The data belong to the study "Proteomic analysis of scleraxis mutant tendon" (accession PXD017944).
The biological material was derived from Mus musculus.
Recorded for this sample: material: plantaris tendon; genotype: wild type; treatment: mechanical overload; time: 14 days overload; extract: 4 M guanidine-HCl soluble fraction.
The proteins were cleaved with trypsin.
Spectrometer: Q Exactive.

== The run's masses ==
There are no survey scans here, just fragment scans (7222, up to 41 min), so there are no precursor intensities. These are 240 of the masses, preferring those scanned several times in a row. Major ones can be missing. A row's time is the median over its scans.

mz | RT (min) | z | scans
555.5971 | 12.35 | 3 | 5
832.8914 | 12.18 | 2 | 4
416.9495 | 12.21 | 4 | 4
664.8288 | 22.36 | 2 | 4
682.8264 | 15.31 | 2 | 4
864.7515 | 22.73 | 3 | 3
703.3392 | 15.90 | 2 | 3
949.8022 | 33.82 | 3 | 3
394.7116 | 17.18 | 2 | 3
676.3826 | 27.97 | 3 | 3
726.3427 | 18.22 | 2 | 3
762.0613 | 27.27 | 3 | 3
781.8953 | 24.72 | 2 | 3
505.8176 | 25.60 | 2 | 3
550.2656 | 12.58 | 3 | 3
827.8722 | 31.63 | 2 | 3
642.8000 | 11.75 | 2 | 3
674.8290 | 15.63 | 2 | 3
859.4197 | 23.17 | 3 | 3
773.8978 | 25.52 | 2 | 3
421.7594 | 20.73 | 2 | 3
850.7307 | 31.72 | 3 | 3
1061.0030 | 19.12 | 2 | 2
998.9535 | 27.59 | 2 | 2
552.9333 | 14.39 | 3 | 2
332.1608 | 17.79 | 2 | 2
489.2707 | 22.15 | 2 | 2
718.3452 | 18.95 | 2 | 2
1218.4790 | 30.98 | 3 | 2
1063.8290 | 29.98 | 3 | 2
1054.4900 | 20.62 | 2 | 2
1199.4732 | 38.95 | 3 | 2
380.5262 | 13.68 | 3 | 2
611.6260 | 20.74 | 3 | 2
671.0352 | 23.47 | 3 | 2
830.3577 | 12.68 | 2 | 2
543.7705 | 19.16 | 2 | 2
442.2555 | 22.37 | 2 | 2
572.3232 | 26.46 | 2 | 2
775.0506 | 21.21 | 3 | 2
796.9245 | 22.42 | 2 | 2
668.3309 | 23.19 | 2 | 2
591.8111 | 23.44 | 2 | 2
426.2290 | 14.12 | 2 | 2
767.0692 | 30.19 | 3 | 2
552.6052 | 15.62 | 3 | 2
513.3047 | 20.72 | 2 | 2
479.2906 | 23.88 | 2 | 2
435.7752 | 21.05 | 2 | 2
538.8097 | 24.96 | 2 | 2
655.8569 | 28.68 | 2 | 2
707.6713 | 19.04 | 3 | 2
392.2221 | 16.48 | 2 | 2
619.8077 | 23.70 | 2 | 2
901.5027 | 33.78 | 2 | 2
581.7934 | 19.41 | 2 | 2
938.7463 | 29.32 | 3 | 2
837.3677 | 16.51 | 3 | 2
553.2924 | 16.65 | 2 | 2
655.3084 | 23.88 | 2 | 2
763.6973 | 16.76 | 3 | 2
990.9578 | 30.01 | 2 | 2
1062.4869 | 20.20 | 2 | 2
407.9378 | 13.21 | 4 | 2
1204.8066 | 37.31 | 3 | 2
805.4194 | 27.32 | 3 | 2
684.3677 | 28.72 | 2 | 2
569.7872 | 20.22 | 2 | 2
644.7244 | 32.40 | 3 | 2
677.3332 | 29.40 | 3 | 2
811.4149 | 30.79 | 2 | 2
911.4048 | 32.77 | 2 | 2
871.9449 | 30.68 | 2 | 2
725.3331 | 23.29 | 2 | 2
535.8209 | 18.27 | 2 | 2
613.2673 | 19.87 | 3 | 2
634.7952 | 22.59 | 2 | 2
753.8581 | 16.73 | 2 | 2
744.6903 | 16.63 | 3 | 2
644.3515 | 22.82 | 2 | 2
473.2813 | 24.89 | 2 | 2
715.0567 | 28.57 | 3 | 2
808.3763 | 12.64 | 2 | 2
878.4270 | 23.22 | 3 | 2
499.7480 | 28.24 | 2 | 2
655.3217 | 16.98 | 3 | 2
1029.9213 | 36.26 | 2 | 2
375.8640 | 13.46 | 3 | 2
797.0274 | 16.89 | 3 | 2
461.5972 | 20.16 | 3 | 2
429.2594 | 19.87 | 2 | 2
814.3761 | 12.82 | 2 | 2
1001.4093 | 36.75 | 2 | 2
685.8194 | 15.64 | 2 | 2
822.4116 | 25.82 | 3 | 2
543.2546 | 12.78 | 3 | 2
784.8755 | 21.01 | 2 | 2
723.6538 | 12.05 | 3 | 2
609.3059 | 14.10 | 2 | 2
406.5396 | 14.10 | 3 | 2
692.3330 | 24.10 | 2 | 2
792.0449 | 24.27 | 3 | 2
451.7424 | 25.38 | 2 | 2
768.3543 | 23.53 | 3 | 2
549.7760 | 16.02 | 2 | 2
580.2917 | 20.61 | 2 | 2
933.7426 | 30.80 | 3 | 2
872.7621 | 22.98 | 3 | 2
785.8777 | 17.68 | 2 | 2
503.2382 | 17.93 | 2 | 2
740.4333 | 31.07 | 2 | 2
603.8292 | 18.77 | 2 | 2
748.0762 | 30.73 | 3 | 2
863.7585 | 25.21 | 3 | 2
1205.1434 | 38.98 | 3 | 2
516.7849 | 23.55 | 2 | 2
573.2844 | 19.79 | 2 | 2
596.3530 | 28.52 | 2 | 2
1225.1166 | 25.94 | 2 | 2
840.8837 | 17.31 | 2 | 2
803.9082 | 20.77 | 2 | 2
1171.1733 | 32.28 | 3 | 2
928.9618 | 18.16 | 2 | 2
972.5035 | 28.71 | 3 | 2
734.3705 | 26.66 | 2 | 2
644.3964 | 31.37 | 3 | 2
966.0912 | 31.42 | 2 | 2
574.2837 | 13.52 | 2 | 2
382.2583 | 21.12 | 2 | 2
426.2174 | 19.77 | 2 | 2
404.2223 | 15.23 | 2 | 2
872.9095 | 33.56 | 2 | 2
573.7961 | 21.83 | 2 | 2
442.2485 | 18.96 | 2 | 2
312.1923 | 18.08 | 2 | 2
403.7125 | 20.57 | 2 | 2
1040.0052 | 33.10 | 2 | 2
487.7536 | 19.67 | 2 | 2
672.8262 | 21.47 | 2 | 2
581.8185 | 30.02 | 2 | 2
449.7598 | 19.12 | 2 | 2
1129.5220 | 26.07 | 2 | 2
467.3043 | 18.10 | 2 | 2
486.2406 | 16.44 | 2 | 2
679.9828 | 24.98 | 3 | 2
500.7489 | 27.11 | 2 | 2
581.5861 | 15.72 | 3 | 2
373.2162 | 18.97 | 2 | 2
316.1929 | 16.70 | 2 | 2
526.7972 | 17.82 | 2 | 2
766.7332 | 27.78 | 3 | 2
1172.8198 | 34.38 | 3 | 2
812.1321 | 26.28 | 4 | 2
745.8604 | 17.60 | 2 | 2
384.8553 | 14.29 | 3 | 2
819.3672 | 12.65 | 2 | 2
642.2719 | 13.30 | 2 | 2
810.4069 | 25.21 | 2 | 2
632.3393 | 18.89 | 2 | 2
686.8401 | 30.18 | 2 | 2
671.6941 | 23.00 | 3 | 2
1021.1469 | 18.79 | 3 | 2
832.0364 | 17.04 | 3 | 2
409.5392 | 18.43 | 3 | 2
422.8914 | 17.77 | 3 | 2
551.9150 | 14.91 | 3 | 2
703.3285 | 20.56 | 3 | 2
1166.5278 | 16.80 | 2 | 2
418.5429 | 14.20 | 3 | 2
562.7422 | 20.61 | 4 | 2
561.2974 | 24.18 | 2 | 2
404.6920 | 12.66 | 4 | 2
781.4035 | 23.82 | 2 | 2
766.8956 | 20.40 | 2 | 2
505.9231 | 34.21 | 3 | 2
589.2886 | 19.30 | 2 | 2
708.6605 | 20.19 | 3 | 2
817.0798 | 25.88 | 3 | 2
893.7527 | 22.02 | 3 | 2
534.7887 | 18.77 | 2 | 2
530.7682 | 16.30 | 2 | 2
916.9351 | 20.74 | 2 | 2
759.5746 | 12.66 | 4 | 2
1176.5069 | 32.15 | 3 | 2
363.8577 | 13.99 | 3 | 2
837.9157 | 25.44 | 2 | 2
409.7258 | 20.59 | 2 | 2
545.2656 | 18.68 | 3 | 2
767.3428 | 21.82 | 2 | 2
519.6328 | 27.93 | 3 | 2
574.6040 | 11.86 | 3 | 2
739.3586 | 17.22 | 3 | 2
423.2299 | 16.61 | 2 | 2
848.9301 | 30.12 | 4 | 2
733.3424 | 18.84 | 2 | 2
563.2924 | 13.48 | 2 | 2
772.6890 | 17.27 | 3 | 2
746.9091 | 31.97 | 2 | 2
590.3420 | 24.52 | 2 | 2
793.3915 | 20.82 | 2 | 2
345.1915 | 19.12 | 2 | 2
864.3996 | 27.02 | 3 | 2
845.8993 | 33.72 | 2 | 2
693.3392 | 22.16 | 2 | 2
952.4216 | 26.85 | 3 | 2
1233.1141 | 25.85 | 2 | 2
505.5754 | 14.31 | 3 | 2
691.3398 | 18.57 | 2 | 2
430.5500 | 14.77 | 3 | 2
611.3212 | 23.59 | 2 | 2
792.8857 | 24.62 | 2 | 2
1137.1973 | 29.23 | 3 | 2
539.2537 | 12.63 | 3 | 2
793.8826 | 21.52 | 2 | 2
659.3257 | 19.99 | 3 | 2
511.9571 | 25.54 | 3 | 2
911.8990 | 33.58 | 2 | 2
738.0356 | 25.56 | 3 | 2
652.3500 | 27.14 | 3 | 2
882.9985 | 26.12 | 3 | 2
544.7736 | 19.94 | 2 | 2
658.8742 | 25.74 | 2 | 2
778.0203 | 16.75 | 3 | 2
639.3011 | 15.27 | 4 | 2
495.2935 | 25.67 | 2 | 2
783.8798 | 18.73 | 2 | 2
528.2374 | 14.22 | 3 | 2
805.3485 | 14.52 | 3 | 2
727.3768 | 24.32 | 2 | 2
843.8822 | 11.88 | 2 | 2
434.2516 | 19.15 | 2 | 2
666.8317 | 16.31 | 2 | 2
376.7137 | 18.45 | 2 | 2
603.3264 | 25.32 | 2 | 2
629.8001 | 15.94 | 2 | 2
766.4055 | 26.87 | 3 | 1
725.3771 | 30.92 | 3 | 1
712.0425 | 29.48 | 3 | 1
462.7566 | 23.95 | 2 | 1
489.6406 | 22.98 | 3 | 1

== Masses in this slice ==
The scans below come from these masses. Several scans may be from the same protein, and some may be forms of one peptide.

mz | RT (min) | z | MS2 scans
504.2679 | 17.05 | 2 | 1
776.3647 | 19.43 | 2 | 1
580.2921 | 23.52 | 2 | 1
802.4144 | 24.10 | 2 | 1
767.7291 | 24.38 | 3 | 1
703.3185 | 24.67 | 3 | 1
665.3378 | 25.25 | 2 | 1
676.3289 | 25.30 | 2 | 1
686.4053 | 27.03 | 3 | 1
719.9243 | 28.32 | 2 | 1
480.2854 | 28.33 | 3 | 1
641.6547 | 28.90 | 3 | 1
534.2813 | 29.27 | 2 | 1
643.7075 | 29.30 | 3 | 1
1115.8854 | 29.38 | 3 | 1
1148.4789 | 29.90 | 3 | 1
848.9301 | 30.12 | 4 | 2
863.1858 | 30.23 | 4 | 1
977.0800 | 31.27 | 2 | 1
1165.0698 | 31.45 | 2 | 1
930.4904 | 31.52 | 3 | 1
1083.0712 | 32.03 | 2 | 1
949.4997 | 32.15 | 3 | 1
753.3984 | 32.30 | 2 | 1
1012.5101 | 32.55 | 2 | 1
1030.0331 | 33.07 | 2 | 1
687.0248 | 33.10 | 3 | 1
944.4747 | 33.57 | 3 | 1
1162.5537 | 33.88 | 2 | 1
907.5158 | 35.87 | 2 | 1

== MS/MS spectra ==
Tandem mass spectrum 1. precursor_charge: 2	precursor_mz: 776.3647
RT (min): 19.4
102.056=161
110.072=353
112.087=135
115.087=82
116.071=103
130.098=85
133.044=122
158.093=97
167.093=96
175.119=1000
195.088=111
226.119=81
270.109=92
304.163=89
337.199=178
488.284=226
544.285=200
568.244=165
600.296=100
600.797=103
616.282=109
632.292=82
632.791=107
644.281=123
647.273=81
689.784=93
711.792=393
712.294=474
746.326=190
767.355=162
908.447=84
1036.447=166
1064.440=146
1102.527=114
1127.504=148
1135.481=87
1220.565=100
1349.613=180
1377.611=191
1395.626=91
Annotated peaks: {"y1": 175.119, "y2": 304.163, "y4": 488.284, "y8": 908.447, "b7": 644.281, "b11": 1064.440, "b12": 1135.481, "b12++": 568.244, "b14": 1377.611, "y1-NH3": 158.093, "y5-NH3": 600.296, "a7": 616.282, "a11": 1036.447, "a14": 1349.613, "precursor-H2O++": 767.355, "int(GH-CO)": 167.093, "int(GH)": 195.088, "immonium E": 102.056, "immonium H": 110.072, "immonium R-NH3": 112.087}
Rank 1: IGGHGAEYGAEALER with a sodium ion in place of a proton (+21.982 Da); the site is not settled, 40%
From: Hemoglobin subunit alpha (Hba, P01942) (or a close relative), if the peptide is right

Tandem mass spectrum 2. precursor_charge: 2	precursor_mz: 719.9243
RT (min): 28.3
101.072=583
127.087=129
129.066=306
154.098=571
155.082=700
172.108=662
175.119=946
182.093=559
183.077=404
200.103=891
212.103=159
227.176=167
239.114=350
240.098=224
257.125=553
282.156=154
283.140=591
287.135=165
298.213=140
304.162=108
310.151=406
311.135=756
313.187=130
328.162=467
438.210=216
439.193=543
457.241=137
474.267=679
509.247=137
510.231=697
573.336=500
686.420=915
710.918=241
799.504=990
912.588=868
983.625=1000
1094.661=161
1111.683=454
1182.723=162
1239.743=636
Annotated peaks: {"y1": 175.119, "y2": 304.162, "y4": 474.267, "y5": 573.336, "y6": 686.420, "y7": 799.504, "y8": 912.588, "y9": 983.625, "y10": 1111.683, "y11": 1182.723, "y12": 1239.743, "b2": 200.103, "b3": 257.125, "b4": 328.162, "y2-NH3": 287.135, "y4-NH3": 457.241, "y10-NH3": 1094.661, "b2-H2O": 182.093, "b2-NH3": 183.077, "b3-H2O": 239.114, "b3-NH3": 240.098, "b4-H2O": 310.151, "b4-NH3": 311.135, "b5-H2O": 438.210, "b5-NH3": 439.193, "b6-H2O": 509.247, "b6-NH3": 510.231, "a1": 101.072, "a2": 172.108, "precursor-H2O++": 710.918, "int(AG)": 129.066, "int(LI)": 227.176, "int(ALI)": 298.213, "int(QAL)": 313.187}
Rank 1: QAGAQALILVGLER, 99%
From: Collagen alpha-3(VI) chain (Col6a3, E9PWQ3)

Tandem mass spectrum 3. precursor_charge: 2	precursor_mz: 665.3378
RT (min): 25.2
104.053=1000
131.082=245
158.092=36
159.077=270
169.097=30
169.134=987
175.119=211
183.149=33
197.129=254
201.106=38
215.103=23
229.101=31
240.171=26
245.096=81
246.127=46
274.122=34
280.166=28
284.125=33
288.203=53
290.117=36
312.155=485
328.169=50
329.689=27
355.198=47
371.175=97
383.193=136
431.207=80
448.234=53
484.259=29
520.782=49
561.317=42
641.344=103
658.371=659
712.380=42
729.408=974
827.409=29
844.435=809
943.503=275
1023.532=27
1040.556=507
Annotated peaks: {"y1": 175.119, "y2": 288.203, "y3": 448.234, "y4": 561.317, "y5": 658.371, "y6": 729.408, "y7": 844.435, "y8": 943.503, "y9": 1040.556, "y9++": 520.782, "b2": 159.077, "b3": 290.117, "y1-NH3": 158.092, "y3-NH3": 431.207, "y5-NH3": 641.344, "y6-NH3": 712.380, "y7-NH3": 827.409, "y9-NH3": 1023.532, "a2": 131.082, "int(AP)": 169.097, "int(PV-CO)": 169.134, "int(PV)": 197.129, "int(MP-CO)": 201.106, "int(VD)": 215.103, "int(MP)": 229.101, "int(LC(+57.02)-CO)": 246.127, "int(LC(+57.02))": 274.122, "int(DAP)": 284.125, "int(PVD)": 312.155, "int(MPV)": 328.169, "int(PLC(+57.02))": 371.175, "int(PVDA)": 383.193, "int(PLC(+57.02)L)": 484.259, "immonium M": 104.053}
Rank 1: SAMPVDAPLC(+57.02)LR, 99%
From: Fibromodulin (Fmod, P50608)

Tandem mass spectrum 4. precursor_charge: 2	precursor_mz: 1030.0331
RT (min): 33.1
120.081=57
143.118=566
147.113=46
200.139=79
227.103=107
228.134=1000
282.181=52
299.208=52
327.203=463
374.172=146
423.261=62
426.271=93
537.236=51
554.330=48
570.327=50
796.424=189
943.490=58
Annotated peaks: {"y1": 147.113, "y3": 423.261, "y4": 570.327, "y6": 796.424, "y7": 943.490, "b2": 228.134, "b3": 327.203, "b4": 426.271, "b5": 554.330, "a1": 143.118, "a2": 200.139, "a3": 299.208, "int(PE)": 227.103, "int(FPE)": 374.172, "int(PEFY)": 537.236, "immonium F": 120.081}
Rank 1: (+57.02)-IGVVQFSNDVFPEFYLK, 75%
From: Collagen alpha-3(VI) chain (Col6a3, E9PWQ3), if the peptide is right

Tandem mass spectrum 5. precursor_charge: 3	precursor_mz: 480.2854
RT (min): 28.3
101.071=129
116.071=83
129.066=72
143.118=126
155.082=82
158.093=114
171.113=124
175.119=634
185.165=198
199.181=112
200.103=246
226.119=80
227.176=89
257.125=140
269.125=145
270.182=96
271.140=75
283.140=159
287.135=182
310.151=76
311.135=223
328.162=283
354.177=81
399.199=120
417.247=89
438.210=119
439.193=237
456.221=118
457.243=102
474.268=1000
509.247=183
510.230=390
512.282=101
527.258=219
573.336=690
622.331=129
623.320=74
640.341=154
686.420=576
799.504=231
The same neutral mass as scan 2, at another charge and at about the same time. Shared peaks include that scan's b2, b3, b4, y1, y4, y5, y6 and y7.
Annotated peaks: {"y1": 175.119, "y3": 417.247, "y4": 474.268, "y5": 573.336, "y6": 686.420, "y7": 799.504, "b2": 200.103, "b3": 257.125, "b4": 328.162, "b5": 456.221, "b6": 527.258, "b7": 640.341, "y1-NH3": 158.093, "y2-NH3": 287.135, "y4-NH3": 457.243, "b4-H2O": 310.151, "b4-NH3": 311.135, "b5-H2O": 438.210, "b5-NH3": 439.193, "b6-H2O": 509.247, "b6-NH3": 510.230, "b7-H2O": 622.331, "b7-NH3": 623.320, "a1": 101.071, "int(AG)": 129.066, "int(GL-CO)": 143.118, "int(GL)": 171.113, "int(LI-CO)": 199.181, "int(LI)": 227.176, "int(LVG)": 270.182, "int(AQA)": 271.140}
Rank 1: QAGAQALILVGLER, 99%
From: Collagen alpha-3(VI) chain (Col6a3, E9PWQ3)

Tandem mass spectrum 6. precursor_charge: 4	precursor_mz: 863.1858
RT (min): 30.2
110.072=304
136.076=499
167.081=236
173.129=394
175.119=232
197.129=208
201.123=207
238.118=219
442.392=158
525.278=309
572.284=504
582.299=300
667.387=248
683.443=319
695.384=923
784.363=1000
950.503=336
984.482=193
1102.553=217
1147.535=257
Annotated peaks: {"y1": 175.119, "y4": 572.284, "y6": 784.363, "y8": 984.482, "y9": 1147.535, "b4": 525.278, "b5": 582.299, "b6": 695.384, "b9": 950.503, "b19++": 1102.553, "a6": 667.387, "int(TV-CO)": 173.129, "int(VP)": 197.129, "int(TV)": 201.123, "immonium H": 110.072, "immonium Y": 136.076}
Rank 1: (+57.02)-RVPDGLPSALEQLYLEHNNVYTVPDSYFR, 40%
From: Fibromodulin (Fmod, P50608), if the peptide is right

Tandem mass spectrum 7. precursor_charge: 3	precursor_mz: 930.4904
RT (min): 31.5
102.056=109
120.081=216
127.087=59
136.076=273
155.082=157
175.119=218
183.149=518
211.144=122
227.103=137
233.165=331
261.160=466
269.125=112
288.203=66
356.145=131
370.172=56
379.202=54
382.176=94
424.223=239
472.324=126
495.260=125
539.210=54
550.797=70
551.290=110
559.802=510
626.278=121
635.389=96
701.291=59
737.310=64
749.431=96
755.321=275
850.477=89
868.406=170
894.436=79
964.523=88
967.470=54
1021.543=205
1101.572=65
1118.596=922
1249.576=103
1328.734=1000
Annotated peaks: {"y1": 175.119, "y2": 288.203, "y4": 472.324, "y5": 635.389, "y6": 749.431, "y7": 850.477, "y8": 964.523, "y9": 1021.543, "y10": 1118.596, "y10++": 559.802, "y12": 1328.734, "b2": 261.160, "b3": 424.223, "b4": 495.260, "b9": 894.436, "b12": 1249.576, "y10-NH3": 1101.572, "y10-H2O++": 550.797, "y10-NH3++": 551.290, "a2": 233.165, "int(GP-CO)": 127.087, "int(GP)": 155.082, "int(PI-CO)": 183.149, "int(PI)": 211.144, "int(PE)": 227.103, "int(PGN)": 269.125, "int(PEE)": 356.145, "int(PGNT)": 370.172, "int(FYA)": 382.176, "immonium E": 102.056, "immonium F": 120.081, "immonium Y": 136.076}
Rank 1: LFYAPTSGGPEELVPIPGNTNYAILR, 99%
From: Collagen alpha-1(XII) chain (Col12a1, Q60847)

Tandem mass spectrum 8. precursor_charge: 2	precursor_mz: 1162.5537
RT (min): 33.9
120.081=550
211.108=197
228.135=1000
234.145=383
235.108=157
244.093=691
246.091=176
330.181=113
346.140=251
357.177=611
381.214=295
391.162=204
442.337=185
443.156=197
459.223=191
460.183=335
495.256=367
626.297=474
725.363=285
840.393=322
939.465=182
Annotated peaks: {"y2": 234.145, "y3": 381.214, "y4": 495.256, "y5": 626.297, "y6": 725.363, "y7": 840.393, "y8": 939.465, "b2": 228.135, "b3": 357.177, "b2-NH3": 211.108, "int(FS)": 235.108, "int(NE)": 244.093, "int(MN)": 246.091, "int(NEF)": 391.162, "int(DVMN)": 460.183, "immonium F": 120.081}
Rank 1: INEFSISSFC(+57.02)TVVDVMNFSK, 90%
From: Fibromodulin (Fmod, P50608)

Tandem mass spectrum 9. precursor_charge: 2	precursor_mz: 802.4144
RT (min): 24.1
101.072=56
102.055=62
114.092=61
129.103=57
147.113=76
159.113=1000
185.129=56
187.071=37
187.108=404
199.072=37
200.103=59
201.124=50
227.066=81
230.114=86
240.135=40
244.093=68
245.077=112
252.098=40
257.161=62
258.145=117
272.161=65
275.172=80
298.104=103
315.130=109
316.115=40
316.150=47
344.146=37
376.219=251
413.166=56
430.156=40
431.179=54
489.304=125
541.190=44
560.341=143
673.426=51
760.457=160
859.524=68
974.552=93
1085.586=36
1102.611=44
Annotated peaks: {"y1": 147.113, "y2": 275.172, "y3": 376.219, "y4": 489.304, "y5": 560.341, "y6": 673.426, "y7": 760.457, "y8": 859.524, "y9": 974.552, "y10": 1102.611, "b2": 187.108, "b3": 316.150, "b4": 431.179, "y1-H2O": 129.103, "y2-H2O": 257.161, "y2-NH3": 258.145, "y10-NH3": 1085.586, "b4-H2O": 413.166, "a2": 159.113, "int(LA)": 185.129, "int(DA)": 187.071, "int(AQ)": 200.103, "int(SL)": 201.124, "int(ED-H2O)": 227.066, "int(TQ)": 230.114, "int(QD)": 244.093, "int(ED)": 245.077, "int(SLA)": 272.161, "int(EDA-H2O)": 298.104, "int(DAQ)": 315.130, "int(EDA)": 316.115, "int(VED)": 344.146, "int(DAQD)": 430.156, "immonium Q": 101.072, "immonium E": 102.055}
Rank 1: SVEDAQDVSLALTQK, 99%
From: Collagen alpha-3(VI) chain (Col6a3, E9PWQ3)

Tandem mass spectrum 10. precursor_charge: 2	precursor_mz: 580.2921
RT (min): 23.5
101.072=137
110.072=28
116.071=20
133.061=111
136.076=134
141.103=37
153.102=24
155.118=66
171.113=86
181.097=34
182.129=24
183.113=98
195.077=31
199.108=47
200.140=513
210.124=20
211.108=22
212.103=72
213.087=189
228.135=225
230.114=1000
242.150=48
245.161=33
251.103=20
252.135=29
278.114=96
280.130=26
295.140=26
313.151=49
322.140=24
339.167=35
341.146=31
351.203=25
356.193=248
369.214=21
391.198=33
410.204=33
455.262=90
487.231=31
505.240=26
Annotated peaks: {"y1": 133.061, "y2": 230.114, "b2": 228.135, "b3": 356.193, "b4": 455.262, "y2-H2O": 212.103, "y2-NH3": 213.087, "y3-H2O": 313.151, "y4-H2O": 410.204, "b2-H2O": 210.124, "b2-NH3": 211.108, "b3-NH3": 339.167, "a2": 200.140, "int(PT-CO)": 171.113, "int(PT-H2O)": 181.097, "int(PT)": 199.108, "int(IQ)": 242.150, "int(YN)": 278.114, "int(QVY)": 391.198, "int(QVYN)": 505.240, "immonium Q": 101.072, "immonium Y": 136.076}
Rank 1: NIQVYNPTPN, 99%
From: Collagen alpha-1(XII) chain (Col12a1, Q60847)

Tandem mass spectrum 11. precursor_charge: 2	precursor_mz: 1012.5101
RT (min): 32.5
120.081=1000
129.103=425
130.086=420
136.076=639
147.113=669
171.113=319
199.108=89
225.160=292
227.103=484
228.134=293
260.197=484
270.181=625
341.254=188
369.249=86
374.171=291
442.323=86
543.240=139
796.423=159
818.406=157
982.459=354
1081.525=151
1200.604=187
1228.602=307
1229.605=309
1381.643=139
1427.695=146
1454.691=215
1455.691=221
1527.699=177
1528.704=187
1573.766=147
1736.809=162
Annotated peaks: {"y1": 147.113, "y2": 260.197, "y6": 796.423, "y12": 1527.699, "b2": 171.113, "b3": 270.181, "b4": 369.249, "b9": 982.459, "b10": 1081.525, "b11": 1228.602, "b13": 1454.691, "y1-H2O": 129.103, "y1-NH3": 130.086, "a4": 341.254, "a11": 1200.604, "int(PE-CO)": 199.108, "int(PE)": 227.103, "int(VQ)": 228.134, "int(FPE)": 374.171, "immonium F": 120.081, "immonium Y": 136.076, "b11 13C": 1229.605, "b13 13C": 1455.691, "y12 13C": 1528.704}
Rank 1: IGVVQFSNDVFPEFYLK, carrying a sodium ion in place of a proton (+21.982 Da) at an undetermined site, 90%
From: Collagen alpha-3(VI) chain (Col6a3, E9PWQ3)

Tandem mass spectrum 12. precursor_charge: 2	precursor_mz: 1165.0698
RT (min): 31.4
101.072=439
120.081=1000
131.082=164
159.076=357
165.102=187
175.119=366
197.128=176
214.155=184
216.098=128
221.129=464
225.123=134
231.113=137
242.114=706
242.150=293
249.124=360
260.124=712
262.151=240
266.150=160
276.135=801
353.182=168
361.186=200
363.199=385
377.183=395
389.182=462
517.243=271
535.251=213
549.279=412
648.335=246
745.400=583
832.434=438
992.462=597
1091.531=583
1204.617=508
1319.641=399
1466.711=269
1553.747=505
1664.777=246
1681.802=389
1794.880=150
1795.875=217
Annotated peaks: {"y1": 175.119, "y2": 262.151, "y3": 363.199, "y4": 549.279, "y6": 745.400, "y7": 832.434, "y8": 992.462, "y9": 1091.531, "y10": 1204.617, "y11": 1319.641, "y12": 1466.711, "y13": 1553.747, "y15": 1794.880, "b2": 159.076, "b3": 260.124, "b5": 535.251, "b6": 648.335, "b15": 1681.802, "b3-H2O": 242.114, "b4-H2O": 389.182, "b5-H2O": 517.243, "b15-NH3": 1664.777, "a2": 131.082, "int(PV)": 197.128, "int(QI-CO)": 214.155, "int(QS)": 216.098, "int(TF-CO)": 221.129, "int(TF-H2O)": 231.113, "int(QI)": 242.150, "int(TF)": 249.124, "int(FQ)": 276.135, "int(TFQ)": 377.183, "immonium Q": 101.072, "immonium F": 120.081, "y15 13C": 1795.875}
Rank 1: SATFQIQSFDIVC(+57.02)SPVWTSR, 99%
From: Collagen alpha-1(XII) chain (Col12a1, Q60847)

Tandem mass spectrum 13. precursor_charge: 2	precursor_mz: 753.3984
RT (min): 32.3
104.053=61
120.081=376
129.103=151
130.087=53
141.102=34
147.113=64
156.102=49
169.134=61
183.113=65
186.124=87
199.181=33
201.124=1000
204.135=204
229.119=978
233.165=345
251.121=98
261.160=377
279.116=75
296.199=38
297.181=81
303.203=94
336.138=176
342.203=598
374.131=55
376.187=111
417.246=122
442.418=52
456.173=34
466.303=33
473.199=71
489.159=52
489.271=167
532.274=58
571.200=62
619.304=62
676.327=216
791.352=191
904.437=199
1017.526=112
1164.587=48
Annotated peaks: {"y1": 147.113, "y2": 204.135, "y3": 303.203, "y4": 417.246, "y5": 532.274, "y6": 619.304, "y7": 676.327, "y8": 791.352, "y9": 904.437, "y10": 1017.526, "y11": 1164.587, "b2": 229.119, "b3": 342.203, "b4": 489.271, "y1-H2O": 129.103, "y1-NH3": 130.087, "y2-H2O": 186.124, "a2": 201.124, "int(IF-CO)": 233.165, "int(IF)": 261.160, "int(GSDN)": 374.131, "immonium F": 120.081}
Rank 1: DIIFLLDGSDNVGK, 99%
From: Collagen alpha-3(VI) chain (Col6a3, E9PWQ3)

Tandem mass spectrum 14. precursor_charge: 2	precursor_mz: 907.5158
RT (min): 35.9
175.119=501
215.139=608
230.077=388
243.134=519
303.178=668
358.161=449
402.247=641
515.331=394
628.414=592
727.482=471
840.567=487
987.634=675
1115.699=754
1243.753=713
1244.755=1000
Annotated peaks: {"y1": 175.119, "y3": 303.178, "y4": 402.247, "y5": 515.331, "y6": 628.414, "y7": 727.482, "y8": 840.567, "y9": 987.634, "y10": 1115.699, "y11": 1243.753, "b2": 243.134, "b3": 358.161, "a2": 215.139, "int(DN)": 230.077, "y11 13C": 1244.755}
Rank 1: IEDNVQQFLVLLVAGR, 99%
From: Collagen alpha-3(VI) chain (Col6a3, E9PWQ3)

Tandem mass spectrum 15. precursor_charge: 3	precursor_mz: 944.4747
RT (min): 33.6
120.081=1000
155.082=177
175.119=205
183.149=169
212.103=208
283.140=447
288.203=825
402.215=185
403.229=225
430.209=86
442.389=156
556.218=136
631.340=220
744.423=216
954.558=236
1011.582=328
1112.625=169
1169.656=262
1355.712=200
Annotated peaks: {"y1": 175.119, "y2": 288.203, "y3": 403.229, "y5": 631.340, "y6": 744.423, "y8": 954.558, "y9": 1011.582, "y10": 1112.625, "y11": 1169.656, "y13": 1355.712, "b6-H2O": 556.218, "int(PG)": 155.082, "int(PGG)": 212.103, "int(APGG)": 283.140, "int(PGGAF)": 430.209, "immonium F": 120.081}
Rank 1: ELGC(+57.02)GGALAAPGGAFFGEGTGPIILDDLR, 90%
From: Soluble scavenger receptor cysteine-rich domain-containing protein SSC5D (Ssc5d, Q8BV57)

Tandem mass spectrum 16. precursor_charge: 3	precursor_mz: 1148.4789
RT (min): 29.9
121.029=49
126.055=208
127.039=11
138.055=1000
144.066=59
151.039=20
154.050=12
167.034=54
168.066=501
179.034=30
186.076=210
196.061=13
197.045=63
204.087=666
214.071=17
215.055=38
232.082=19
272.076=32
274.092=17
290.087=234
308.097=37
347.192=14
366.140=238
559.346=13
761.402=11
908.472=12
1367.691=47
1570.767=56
Annotated peaks: {"y3": 347.192, "y5": 559.346, "y7": 761.402, "y8": 908.472, "ox HexNAc fragment": 138.055, "ox HexNAc fragment": 144.066, "ox HexNAc-2H2O": 168.066, "ox HexNAc-H2O": 186.076, "ox HexNAc": 204.087, "ox NeuGc-H2O": 290.087, "ox NeuGc": 308.097, "ox HexHexNAc": 366.140, "Y0": 1367.691, "Y1": 1570.767}
Rank 1: N(+2074.71)MTLFSDLVAEK as its M+1 isotope, 90%
From: Collagen alpha-2(VI) chain (Col6a2, Q02788)

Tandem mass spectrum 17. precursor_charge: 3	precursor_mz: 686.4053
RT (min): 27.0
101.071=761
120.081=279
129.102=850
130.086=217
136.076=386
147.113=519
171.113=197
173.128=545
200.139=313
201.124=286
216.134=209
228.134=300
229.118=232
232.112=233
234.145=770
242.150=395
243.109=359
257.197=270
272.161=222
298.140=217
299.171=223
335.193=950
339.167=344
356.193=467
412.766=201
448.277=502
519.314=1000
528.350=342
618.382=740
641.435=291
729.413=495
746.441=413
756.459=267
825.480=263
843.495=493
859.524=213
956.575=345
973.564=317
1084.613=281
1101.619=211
Annotated peaks: {"y1": 147.113, "y2": 234.145, "y3": 335.193, "y4": 448.277, "y5": 519.314, "y6": 618.382, "y7": 746.441, "y8": 859.524, "y9": 973.564, "y10": 1101.619, "b2": 257.197, "b2++": 129.102, "b5": 528.350, "b6": 641.435, "b7": 756.459, "b8": 843.495, "b9": 956.575, "y1-NH3": 130.086, "y2-H2O": 216.134, "y7-NH3": 729.413, "b8-H2O": 825.480, "int(VA)": 171.113, "int(SI-CO)": 173.128, "int(NL-CO)": 200.139, "int(SI)": 201.124, "int(NL)": 228.134, "int(LD)": 229.118, "int(IQ)": 242.150, "int(QN)": 243.109, "int(SAL)": 272.161, "int(QVA)": 299.171, "int(IQN)": 356.193, "immonium Q": 101.071}
Rank 1: KKSALLDSIQNLQVALTSK, 99%
From: Collagen alpha-3(VI) chain (Col6a3, E9PWQ3)

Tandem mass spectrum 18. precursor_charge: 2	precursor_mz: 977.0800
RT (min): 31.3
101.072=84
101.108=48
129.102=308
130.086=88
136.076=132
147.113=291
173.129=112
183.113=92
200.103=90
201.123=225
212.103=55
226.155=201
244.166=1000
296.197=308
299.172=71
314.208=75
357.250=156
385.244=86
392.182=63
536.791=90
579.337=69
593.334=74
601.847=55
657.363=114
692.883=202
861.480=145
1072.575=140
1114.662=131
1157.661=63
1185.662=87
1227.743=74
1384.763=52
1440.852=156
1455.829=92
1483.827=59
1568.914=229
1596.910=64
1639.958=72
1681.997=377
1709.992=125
Annotated peaks: nothing assigned
Rank 1: none found

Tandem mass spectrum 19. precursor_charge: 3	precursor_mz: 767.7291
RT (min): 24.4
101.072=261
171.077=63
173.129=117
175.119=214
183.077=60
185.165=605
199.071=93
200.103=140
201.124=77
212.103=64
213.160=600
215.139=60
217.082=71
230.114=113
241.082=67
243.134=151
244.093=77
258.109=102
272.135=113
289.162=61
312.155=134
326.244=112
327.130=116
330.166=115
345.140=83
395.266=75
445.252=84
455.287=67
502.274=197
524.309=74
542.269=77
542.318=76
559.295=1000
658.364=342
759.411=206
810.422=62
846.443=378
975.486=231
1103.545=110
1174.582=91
Annotated peaks: {"y1": 175.119, "y2": 289.162, "y4": 445.252, "y5": 502.274, "y6": 559.295, "y7": 658.364, "y8": 759.411, "y9": 846.443, "y10": 975.486, "y11": 1103.545, "y12": 1174.582, "b2": 213.160, "b3": 326.244, "b4": 455.287, "b5": 542.318, "y2-NH3": 272.135, "y6-NH3": 542.269, "b5-H2O": 524.309, "a2": 185.165, "int(SL-CO)": 173.129, "int(ES-H2O)": 199.071, "int(QA)": 200.103, "int(SL)": 201.124, "int(TQ-H2O)": 212.103, "int(LE-CO)": 215.139, "int(ES)": 217.082, "int(TQ)": 230.114, "int(LE)": 243.134, "int(QD)": 244.093, "int(QE)": 258.109, "int(LES-H2O)": 312.155, "int(QDT-H2O)": 327.130, "int(LES)": 330.166, "int(QDT)": 345.140, "immonium Q": 101.072}
Rank 1: IVLESLQDTQAQESTVGGGVNR, 99%
From: Collagen alpha-1(XIV) chain (Col14a1, Q80X19)

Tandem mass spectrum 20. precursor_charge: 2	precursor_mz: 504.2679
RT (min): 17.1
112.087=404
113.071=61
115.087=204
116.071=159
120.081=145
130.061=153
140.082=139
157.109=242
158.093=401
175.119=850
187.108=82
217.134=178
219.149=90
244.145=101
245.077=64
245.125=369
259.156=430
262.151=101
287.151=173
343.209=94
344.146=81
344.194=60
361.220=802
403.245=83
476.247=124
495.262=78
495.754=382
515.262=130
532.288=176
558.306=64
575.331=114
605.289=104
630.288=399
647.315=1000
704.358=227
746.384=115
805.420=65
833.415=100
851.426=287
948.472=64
Annotated peaks: {"y1": 175.119, "y2": 262.151, "y3": 361.220, "y4": 476.247, "y5": 605.289, "y6": 704.358, "y7": 851.426, "b3": 403.245, "b4": 532.288, "b5": 647.315, "b6": 746.384, "b7": 833.415, "y1-H2O": 157.109, "y1-NH3": 158.093, "y2-NH3": 245.125, "y3-H2O": 343.209, "y3-NH3": 344.194, "b2-NH3": 287.151, "b4-NH3": 515.262, "b5-NH3": 630.288, "a7": 805.420, "precursor-H2O++": 495.262, "precursor-NH3++": 495.754, "int(VS)": 187.108, "int(ED)": 245.077, "int(VED)": 344.146, "immonium R-NH3": 112.087, "immonium F": 120.081}
Rank 1: RFVEDVSR, 99%
From: Collagen alpha-2(VI) chain (Col6a2, Q02788)

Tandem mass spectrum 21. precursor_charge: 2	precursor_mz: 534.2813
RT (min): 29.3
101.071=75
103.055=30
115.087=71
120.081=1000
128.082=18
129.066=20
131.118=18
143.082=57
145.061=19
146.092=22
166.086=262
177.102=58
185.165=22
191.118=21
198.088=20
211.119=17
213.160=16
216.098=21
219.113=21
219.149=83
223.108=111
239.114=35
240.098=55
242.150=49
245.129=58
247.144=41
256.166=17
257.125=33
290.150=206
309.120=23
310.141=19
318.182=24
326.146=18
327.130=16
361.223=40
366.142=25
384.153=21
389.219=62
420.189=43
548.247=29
Annotated peaks: {"y1": 166.086, "y2": 223.108, "y3": 310.141, "b2": 143.082, "b3": 290.150, "b4": 389.219, "y4-H2O": 420.189, "y5-H2O": 548.247, "a2": 115.087, "a4": 361.223, "int(SG)": 145.061, "int(VI-CO)": 185.165, "int(AF-CO)": 191.118, "int(QS-H2O)": 198.088, "int(VI)": 213.160, "int(QS)": 216.098, "int(AF)": 219.113, "int(FV-CO)": 219.149, "int(IQ)": 242.150, "int(FV)": 247.144, "int(QQ)": 257.125, "int(AFV)": 318.182, "immonium Q": 101.071, "immonium F": 120.081}
Rank 1: AAFVIQQSGF, 99%
From: Collagen alpha-1(XII) chain (Col12a1, Q60847)

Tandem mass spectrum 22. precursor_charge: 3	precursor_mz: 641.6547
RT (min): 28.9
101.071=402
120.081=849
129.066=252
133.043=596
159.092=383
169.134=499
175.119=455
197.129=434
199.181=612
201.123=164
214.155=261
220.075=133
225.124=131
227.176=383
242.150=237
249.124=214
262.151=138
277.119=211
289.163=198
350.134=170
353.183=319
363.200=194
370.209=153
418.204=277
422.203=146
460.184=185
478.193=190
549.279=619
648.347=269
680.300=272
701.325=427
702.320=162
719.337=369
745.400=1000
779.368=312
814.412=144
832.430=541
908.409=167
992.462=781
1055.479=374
Compared with scan 12, this peptide measures about 406.18 Da lighter. The peaks in common include that scan's y1, y2, y3, y4, y6 and y8. Moved by the same mass: that scan's b6 to 242.150 (b2 here).
Annotated peaks: {"y1": 175.119, "y2": 262.151, "y3": 363.200, "y4": 549.279, "y5": 648.347, "y6": 745.400, "y8": 992.462, "b2": 242.150, "b3": 370.209, "b6": 719.337, "b2-NH3": 225.124, "b3-NH3": 353.183, "b6-H2O": 701.325, "b7-H2O": 814.412, "a1": 101.071, "a2": 214.155, "int(PV-CO)": 169.134, "int(PV)": 197.129, "int(SFD)": 350.134, "int(QSFD)": 478.193, "immonium F": 120.081, "immonium C(cam)": 133.043, "immonium W": 159.092}
Rank 1: QIQSFDIVC(+57.02)SPVWTSR, 99%
From: Collagen alpha-1(XII) chain (Col12a1, Q60847)

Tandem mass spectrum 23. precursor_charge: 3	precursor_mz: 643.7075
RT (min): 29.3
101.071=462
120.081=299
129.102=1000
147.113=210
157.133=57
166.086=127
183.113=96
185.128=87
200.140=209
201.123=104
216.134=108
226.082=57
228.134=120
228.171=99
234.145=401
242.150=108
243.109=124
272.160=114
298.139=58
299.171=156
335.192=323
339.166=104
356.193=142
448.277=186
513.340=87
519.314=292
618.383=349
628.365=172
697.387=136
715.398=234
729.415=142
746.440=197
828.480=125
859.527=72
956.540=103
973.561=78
Against scan 17, the neutral mass is about 128.09 Da lighter. Recurring here: scan 17's y2, y3, y4, y5, y6, y7, y8 and y9. Moved by the same mass: that scan's b6 to 513.340 (b5 here), b7 to 628.365 (b6 here), b8 to 715.398 (b7 here), b9 to 828.480 (b8 here).
Annotated peaks: {"y1": 147.113, "y2": 234.145, "y3": 335.192, "y4": 448.277, "y5": 519.314, "y6": 618.383, "y7": 746.440, "y8": 859.527, "y9": 973.561, "b2": 216.134, "b5": 513.340, "b6": 628.365, "b7": 715.398, "b8": 828.480, "b9": 956.540, "y1-H2O": 129.102, "y7-NH3": 729.415, "b7-H2O": 697.387, "int(AL-CO)": 157.133, "int(SI-H2O)": 183.113, "int(AL)": 185.128, "int(NL-CO)": 200.140, "int(SI)": 201.123, "int(NL)": 228.134, "int(IQ)": 242.150, "int(QN)": 243.109, "int(SAL)": 272.160, "int(QVA)": 299.171, "int(IQN)": 356.193, "immonium Q": 101.071}
Rank 1: KSALLDSIQNLQVALTSK, 99%
From: Collagen alpha-3(VI) chain (Col6a3, E9PWQ3)

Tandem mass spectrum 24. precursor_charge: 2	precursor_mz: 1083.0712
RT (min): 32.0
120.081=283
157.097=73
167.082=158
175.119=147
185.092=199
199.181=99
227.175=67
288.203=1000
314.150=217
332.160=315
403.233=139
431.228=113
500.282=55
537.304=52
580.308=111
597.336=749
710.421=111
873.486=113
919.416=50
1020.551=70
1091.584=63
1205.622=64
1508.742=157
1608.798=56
Annotated peaks: {"y1": 175.119, "y2": 288.203, "y3": 403.233, "y4": 500.282, "y5": 597.336, "y6": 710.421, "y7": 873.486, "y8": 1020.551, "y9": 1091.584, "y10": 1205.622, "y13": 1508.742, "b2": 227.175, "y5-NH3": 580.308, "a2": 199.181, "int(PS-CO)": 157.097, "int(PS-H2O)": 167.082, "int(PS)": 185.092, "int(PSF-H2O)": 314.150, "int(PSF)": 332.160, "int(PSFV)": 431.228, "immonium F": 120.081}
Rank 1: LLPSFVSSENAFYLPPDLR, 99%
From: Collagen alpha-3(VI) chain (Col6a3, E9PWQ3)

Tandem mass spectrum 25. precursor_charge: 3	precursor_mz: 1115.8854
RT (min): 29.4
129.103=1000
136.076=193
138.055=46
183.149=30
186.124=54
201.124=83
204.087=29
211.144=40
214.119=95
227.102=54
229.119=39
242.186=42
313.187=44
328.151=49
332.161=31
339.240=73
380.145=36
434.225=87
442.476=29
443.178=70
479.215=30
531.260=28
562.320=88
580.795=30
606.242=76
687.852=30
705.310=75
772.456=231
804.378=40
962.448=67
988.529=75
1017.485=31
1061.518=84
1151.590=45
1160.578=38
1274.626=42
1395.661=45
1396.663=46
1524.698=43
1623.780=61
Annotated peaks: {"y4": 434.225, "y5": 562.320, "y7": 772.456, "y9": 988.529, "y10": 1151.590, "y12": 1395.661, "y13": 1524.698, "b2": 229.119, "b8": 962.448, "b9": 1061.518, "b9++": 531.260, "b10": 1160.578, "b10++": 580.795, "b11": 1274.626, "b14": 1623.780, "y1-H2O": 129.103, "a2": 201.124, "int(VVN)": 313.187, "int(PET)": 328.151, "int(LKP)": 339.240, "int(TDY)": 380.145, "int(PETD)": 443.178, "int(TDYV)": 479.215, "int(PETDY)": 606.242, "int(PETDYV)": 705.310, "immonium Y": 136.076, "y12 13C": 1396.663}
Rank 1: DLKPETDYVVNVYSVVEDEYSEPLKGTEK, 90%
From: Collagen alpha-1(XII) chain (Col12a1, Q60847)

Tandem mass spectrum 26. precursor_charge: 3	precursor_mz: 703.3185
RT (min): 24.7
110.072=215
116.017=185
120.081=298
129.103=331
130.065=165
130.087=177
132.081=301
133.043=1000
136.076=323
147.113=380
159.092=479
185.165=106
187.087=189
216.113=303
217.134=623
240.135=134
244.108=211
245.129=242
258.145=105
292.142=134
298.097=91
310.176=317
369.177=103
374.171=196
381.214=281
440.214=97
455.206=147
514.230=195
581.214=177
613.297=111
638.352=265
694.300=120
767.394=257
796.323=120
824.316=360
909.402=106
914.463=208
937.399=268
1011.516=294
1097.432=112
Annotated peaks: {"y1": 147.113, "y2": 310.176, "y3": 381.214, "y6": 638.352, "y7": 767.394, "y8": 914.463, "y9": 1011.516, "b2": 244.108, "b7": 824.316, "b8": 937.399, "b9": 1097.432, "y1-H2O": 129.103, "y1-NH3": 130.087, "a2": 216.113, "a7": 796.323, "a8": 909.402, "int(PF-CO)": 217.134, "int(GTV-H2O)": 240.135, "int(PF)": 245.129, "int(GTV)": 258.145, "int(GPH)": 292.142, "int(HC(+57.02))": 298.097, "int(PFE)": 374.171, "immonium H": 110.072, "immonium F": 120.081, "immonium C(cam)": 133.043, "immonium Y": 136.076, "immonium W": 159.092}
Rank 1: GWGPHC(+57.02)EIC(+57.02)PFEGTVAYK, 99%
From: Fibrillin-1 (Fbn1, Q61554)

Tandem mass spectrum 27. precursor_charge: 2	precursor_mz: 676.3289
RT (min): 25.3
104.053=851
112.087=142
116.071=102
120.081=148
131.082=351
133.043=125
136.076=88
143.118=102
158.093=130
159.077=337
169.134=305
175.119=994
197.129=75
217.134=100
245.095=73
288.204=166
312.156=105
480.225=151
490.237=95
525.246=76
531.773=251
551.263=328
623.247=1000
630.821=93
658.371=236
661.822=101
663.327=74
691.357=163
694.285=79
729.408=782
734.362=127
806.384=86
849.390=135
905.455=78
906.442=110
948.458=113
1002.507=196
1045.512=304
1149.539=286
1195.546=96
Against scan 3, this peptide measures about 21.98 Da heavier. Recurring here: that scan's b2, y1, y2, y5 and y6. Moved by the same mass, divided by the ion's charge: scan 3's y9++ to 531.773.
Annotated peaks: {"y1": 175.119, "y2": 288.204, "y5": 658.371, "y6": 729.408, "y9++": 531.773, "b2": 159.077, "b6": 623.247, "b7": 694.285, "y1-NH3": 158.093, "y7-NH3": 849.390, "y8-NH3": 948.458, "y9-NH3": 1045.512, "a2": 131.082, "int(PV-CO)": 169.134, "int(PV)": 197.129, "immonium M": 104.053, "immonium R-NH3": 112.087, "immonium C(cam)": 133.043}
Rank 1: SAMPVDAPLC(+57.02)LR + a sodium ion in place of a proton (+21.982 Da) (site open), 90%
From: Fibromodulin (Fmod, P50608)

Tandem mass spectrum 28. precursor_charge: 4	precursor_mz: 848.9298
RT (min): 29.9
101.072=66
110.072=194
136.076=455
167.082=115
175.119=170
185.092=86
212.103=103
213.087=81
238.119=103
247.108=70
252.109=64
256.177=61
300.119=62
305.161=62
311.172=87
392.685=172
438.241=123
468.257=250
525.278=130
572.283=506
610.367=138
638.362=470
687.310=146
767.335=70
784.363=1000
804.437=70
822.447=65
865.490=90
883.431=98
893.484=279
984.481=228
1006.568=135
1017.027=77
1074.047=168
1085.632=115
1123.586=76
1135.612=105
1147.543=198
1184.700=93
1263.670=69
Annotated peaks: {"y1": 175.119, "y4": 572.283, "y5": 687.310, "y6": 784.363, "y6++": 392.685, "y7": 883.431, "y8": 984.481, "y9": 1147.543, "b2": 256.177, "b4": 468.257, "b5": 525.278, "b6": 638.362, "b8": 822.447, "b9": 893.484, "b10": 1006.568, "b11": 1135.612, "b12": 1263.670, "b18++": 1017.027, "b19++": 1074.047, "b20++": 1123.586, "y2-NH3": 305.161, "y6-NH3": 767.335, "b6-NH3++": 311.172, "b8-H2O": 804.437, "b9-H2O++": 438.241, "a6": 610.367, "a9": 865.490, "int(PS-H2O)": 167.082, "int(PS)": 185.092, "int(PD)": 213.087, "int(HN)": 252.109, "int(PDS)": 300.119, "immonium Q": 101.072, "immonium H": 110.072, "immonium Y": 136.076}
Rank 1: RVPDGLPSALEQLYLEHNNVYTVPDSYFR, 99%
From: Fibromodulin (Fmod, P50608)

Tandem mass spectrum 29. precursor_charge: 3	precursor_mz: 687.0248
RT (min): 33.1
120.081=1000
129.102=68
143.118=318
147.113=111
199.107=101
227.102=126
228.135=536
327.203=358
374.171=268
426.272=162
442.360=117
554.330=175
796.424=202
Annotated peaks: {"y1": 147.113, "y6": 796.424, "b2": 228.135, "b3": 327.203, "b4": 426.272, "b5": 554.330, "y1-H2O": 129.102, "a1": 143.118, "int(PE-CO)": 199.107, "int(PE)": 227.102, "int(FPE)": 374.171, "immonium F": 120.081}
Rank 1: (+57.02)-IGVVQFSNDVFPEFYLK, 40%
From: Collagen alpha-3(VI) chain (Col6a3, E9PWQ3), if the peptide is right

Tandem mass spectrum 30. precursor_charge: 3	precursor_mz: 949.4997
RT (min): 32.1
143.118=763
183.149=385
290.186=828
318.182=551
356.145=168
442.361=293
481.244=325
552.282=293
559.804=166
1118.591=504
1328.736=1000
Annotated peaks: {"y10": 1118.591, "y10++": 559.804, "y12": 1328.736, "b2": 318.182, "b3": 481.244, "b4": 552.282, "a1": 143.118, "a2": 290.186, "int(PEE)": 356.145}
Rank 1: (+57.02)-LFYAPTSGGPEELVPIPGNTNYAILR, 35%
From: Collagen alpha-1(XII) chain (Col12a1, Q60847), if the peptide is right

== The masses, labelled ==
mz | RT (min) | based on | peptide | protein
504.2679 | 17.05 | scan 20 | RFVEDVSR | Col6a2
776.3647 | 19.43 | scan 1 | IGGHGAEYGAEALER + a sodium ion in place of a proton (+21.982 Da) (site open) (only a guess) | Hba (or a close relative), if the peptide is right
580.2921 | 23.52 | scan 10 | NIQVYNPTPN | Col12a1
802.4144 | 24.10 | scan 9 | SVEDAQDVSLALTQK | Col6a3
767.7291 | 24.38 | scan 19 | IVLESLQDTQAQESTVGGGVNR | Col14a1
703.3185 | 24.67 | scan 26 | GWGPHC(+57.02)EIC(+57.02)PFEGTVAYK | Fbn1
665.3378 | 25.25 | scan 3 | SAMPVDAPLC(+57.02)LR | Fmod
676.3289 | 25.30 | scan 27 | SAMPVDAPLC(+57.02)LR + a sodium ion in place of a proton (+21.982 Da) (site open) | Fmod
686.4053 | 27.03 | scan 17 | KKSALLDSIQNLQVALTSK | Col6a3
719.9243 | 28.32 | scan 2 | QAGAQALILVGLER | Col6a3
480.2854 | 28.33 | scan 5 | QAGAQALILVGLER | Col6a3
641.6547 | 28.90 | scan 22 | QIQSFDIVC(+57.02)SPVWTSR | Col12a1
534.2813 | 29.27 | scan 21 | AAFVIQQSGF | Col12a1
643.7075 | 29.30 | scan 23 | KSALLDSIQNLQVALTSK | Col6a3
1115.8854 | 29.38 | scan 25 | DLKPETDYVVNVYSVVEDEYSEPLKGTEK | Col12a1
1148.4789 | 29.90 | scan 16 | N(+2074.71)MTLFSDLVAEK as its M+1 isotope | Col6a2
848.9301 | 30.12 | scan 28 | RVPDGLPSALEQLYLEHNNVYTVPDSYFR | Fmod
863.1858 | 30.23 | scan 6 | (+57.02)-RVPDGLPSALEQLYLEHNNVYTVPDSYFR (only a guess) | Fmod, if the peptide is right
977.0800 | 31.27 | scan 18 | unassigned | -
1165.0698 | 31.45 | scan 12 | SATFQIQSFDIVC(+57.02)SPVWTSR | Col12a1
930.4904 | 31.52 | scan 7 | LFYAPTSGGPEELVPIPGNTNYAILR | Col12a1
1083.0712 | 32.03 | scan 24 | LLPSFVSSENAFYLPPDLR | Col6a3
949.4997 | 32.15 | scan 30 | (+57.02)-LFYAPTSGGPEELVPIPGNTNYAILR (only a guess) | Col12a1, if the peptide is right
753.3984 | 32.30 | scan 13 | DIIFLLDGSDNVGK | Col6a3
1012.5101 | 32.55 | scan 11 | IGVVQFSNDVFPEFYLK and a sodium ion in place of a proton (+21.982 Da), position not fixed by the fragments | Col6a3
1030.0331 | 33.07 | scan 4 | (+57.02)-IGVVQFSNDVFPEFYLK (uncertain) | Col6a3, if the peptide is right
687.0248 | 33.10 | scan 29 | (+57.02)-IGVVQFSNDVFPEFYLK (only a guess) | Col6a3, if the peptide is right
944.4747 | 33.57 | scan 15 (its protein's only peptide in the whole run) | ELGC(+57.02)GGALAAPGGAFFGEGTGPIILDDLR | Ssc5d (rests on one peptide)
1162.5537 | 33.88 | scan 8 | INEFSISSFC(+57.02)TVVDVMNFSK | Fmod
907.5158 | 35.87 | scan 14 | IEDNVQQFLVLLVAGR | Col6a3

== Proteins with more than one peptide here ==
- Scans 2, 5, 9, 11, 13, 14, 17, 23 and 24: 8 peptides of Collagen alpha-3(VI) chain (Col6a3, E9PWQ3). These scans cover residues 638-651, 935-950, 1472-1488, 1752-1766, 1968-1981, 2462-2480 and 2812-2830 of its 3284 residues. Scans 4 and 29 may belong here too.
- Scans 3, 8, 27 and 28: 3 peptides of Fibromodulin (Fmod, P50608). These scans cover residues 237-265, 325-344 and 358-369 of its 376 residues. Scan 6 may belong here too.
- Scans 7, 10, 12, 21, 22 and 25: 6 peptides of Collagen alpha-1(XII) chain (Col12a1, Q60847). These scans cover residues 1443-1471, 1878-1903, 1941-1950, 2446-2455 and 2700-2719 of its 3120 residues. Scan 30 may belong here too.
- Scans 16 and 20: 2 peptides of Collagen alpha-2(VI) chain (Col6a2, Q02788). These scans cover residues 800-811 and 869-876 of its 1034 residues.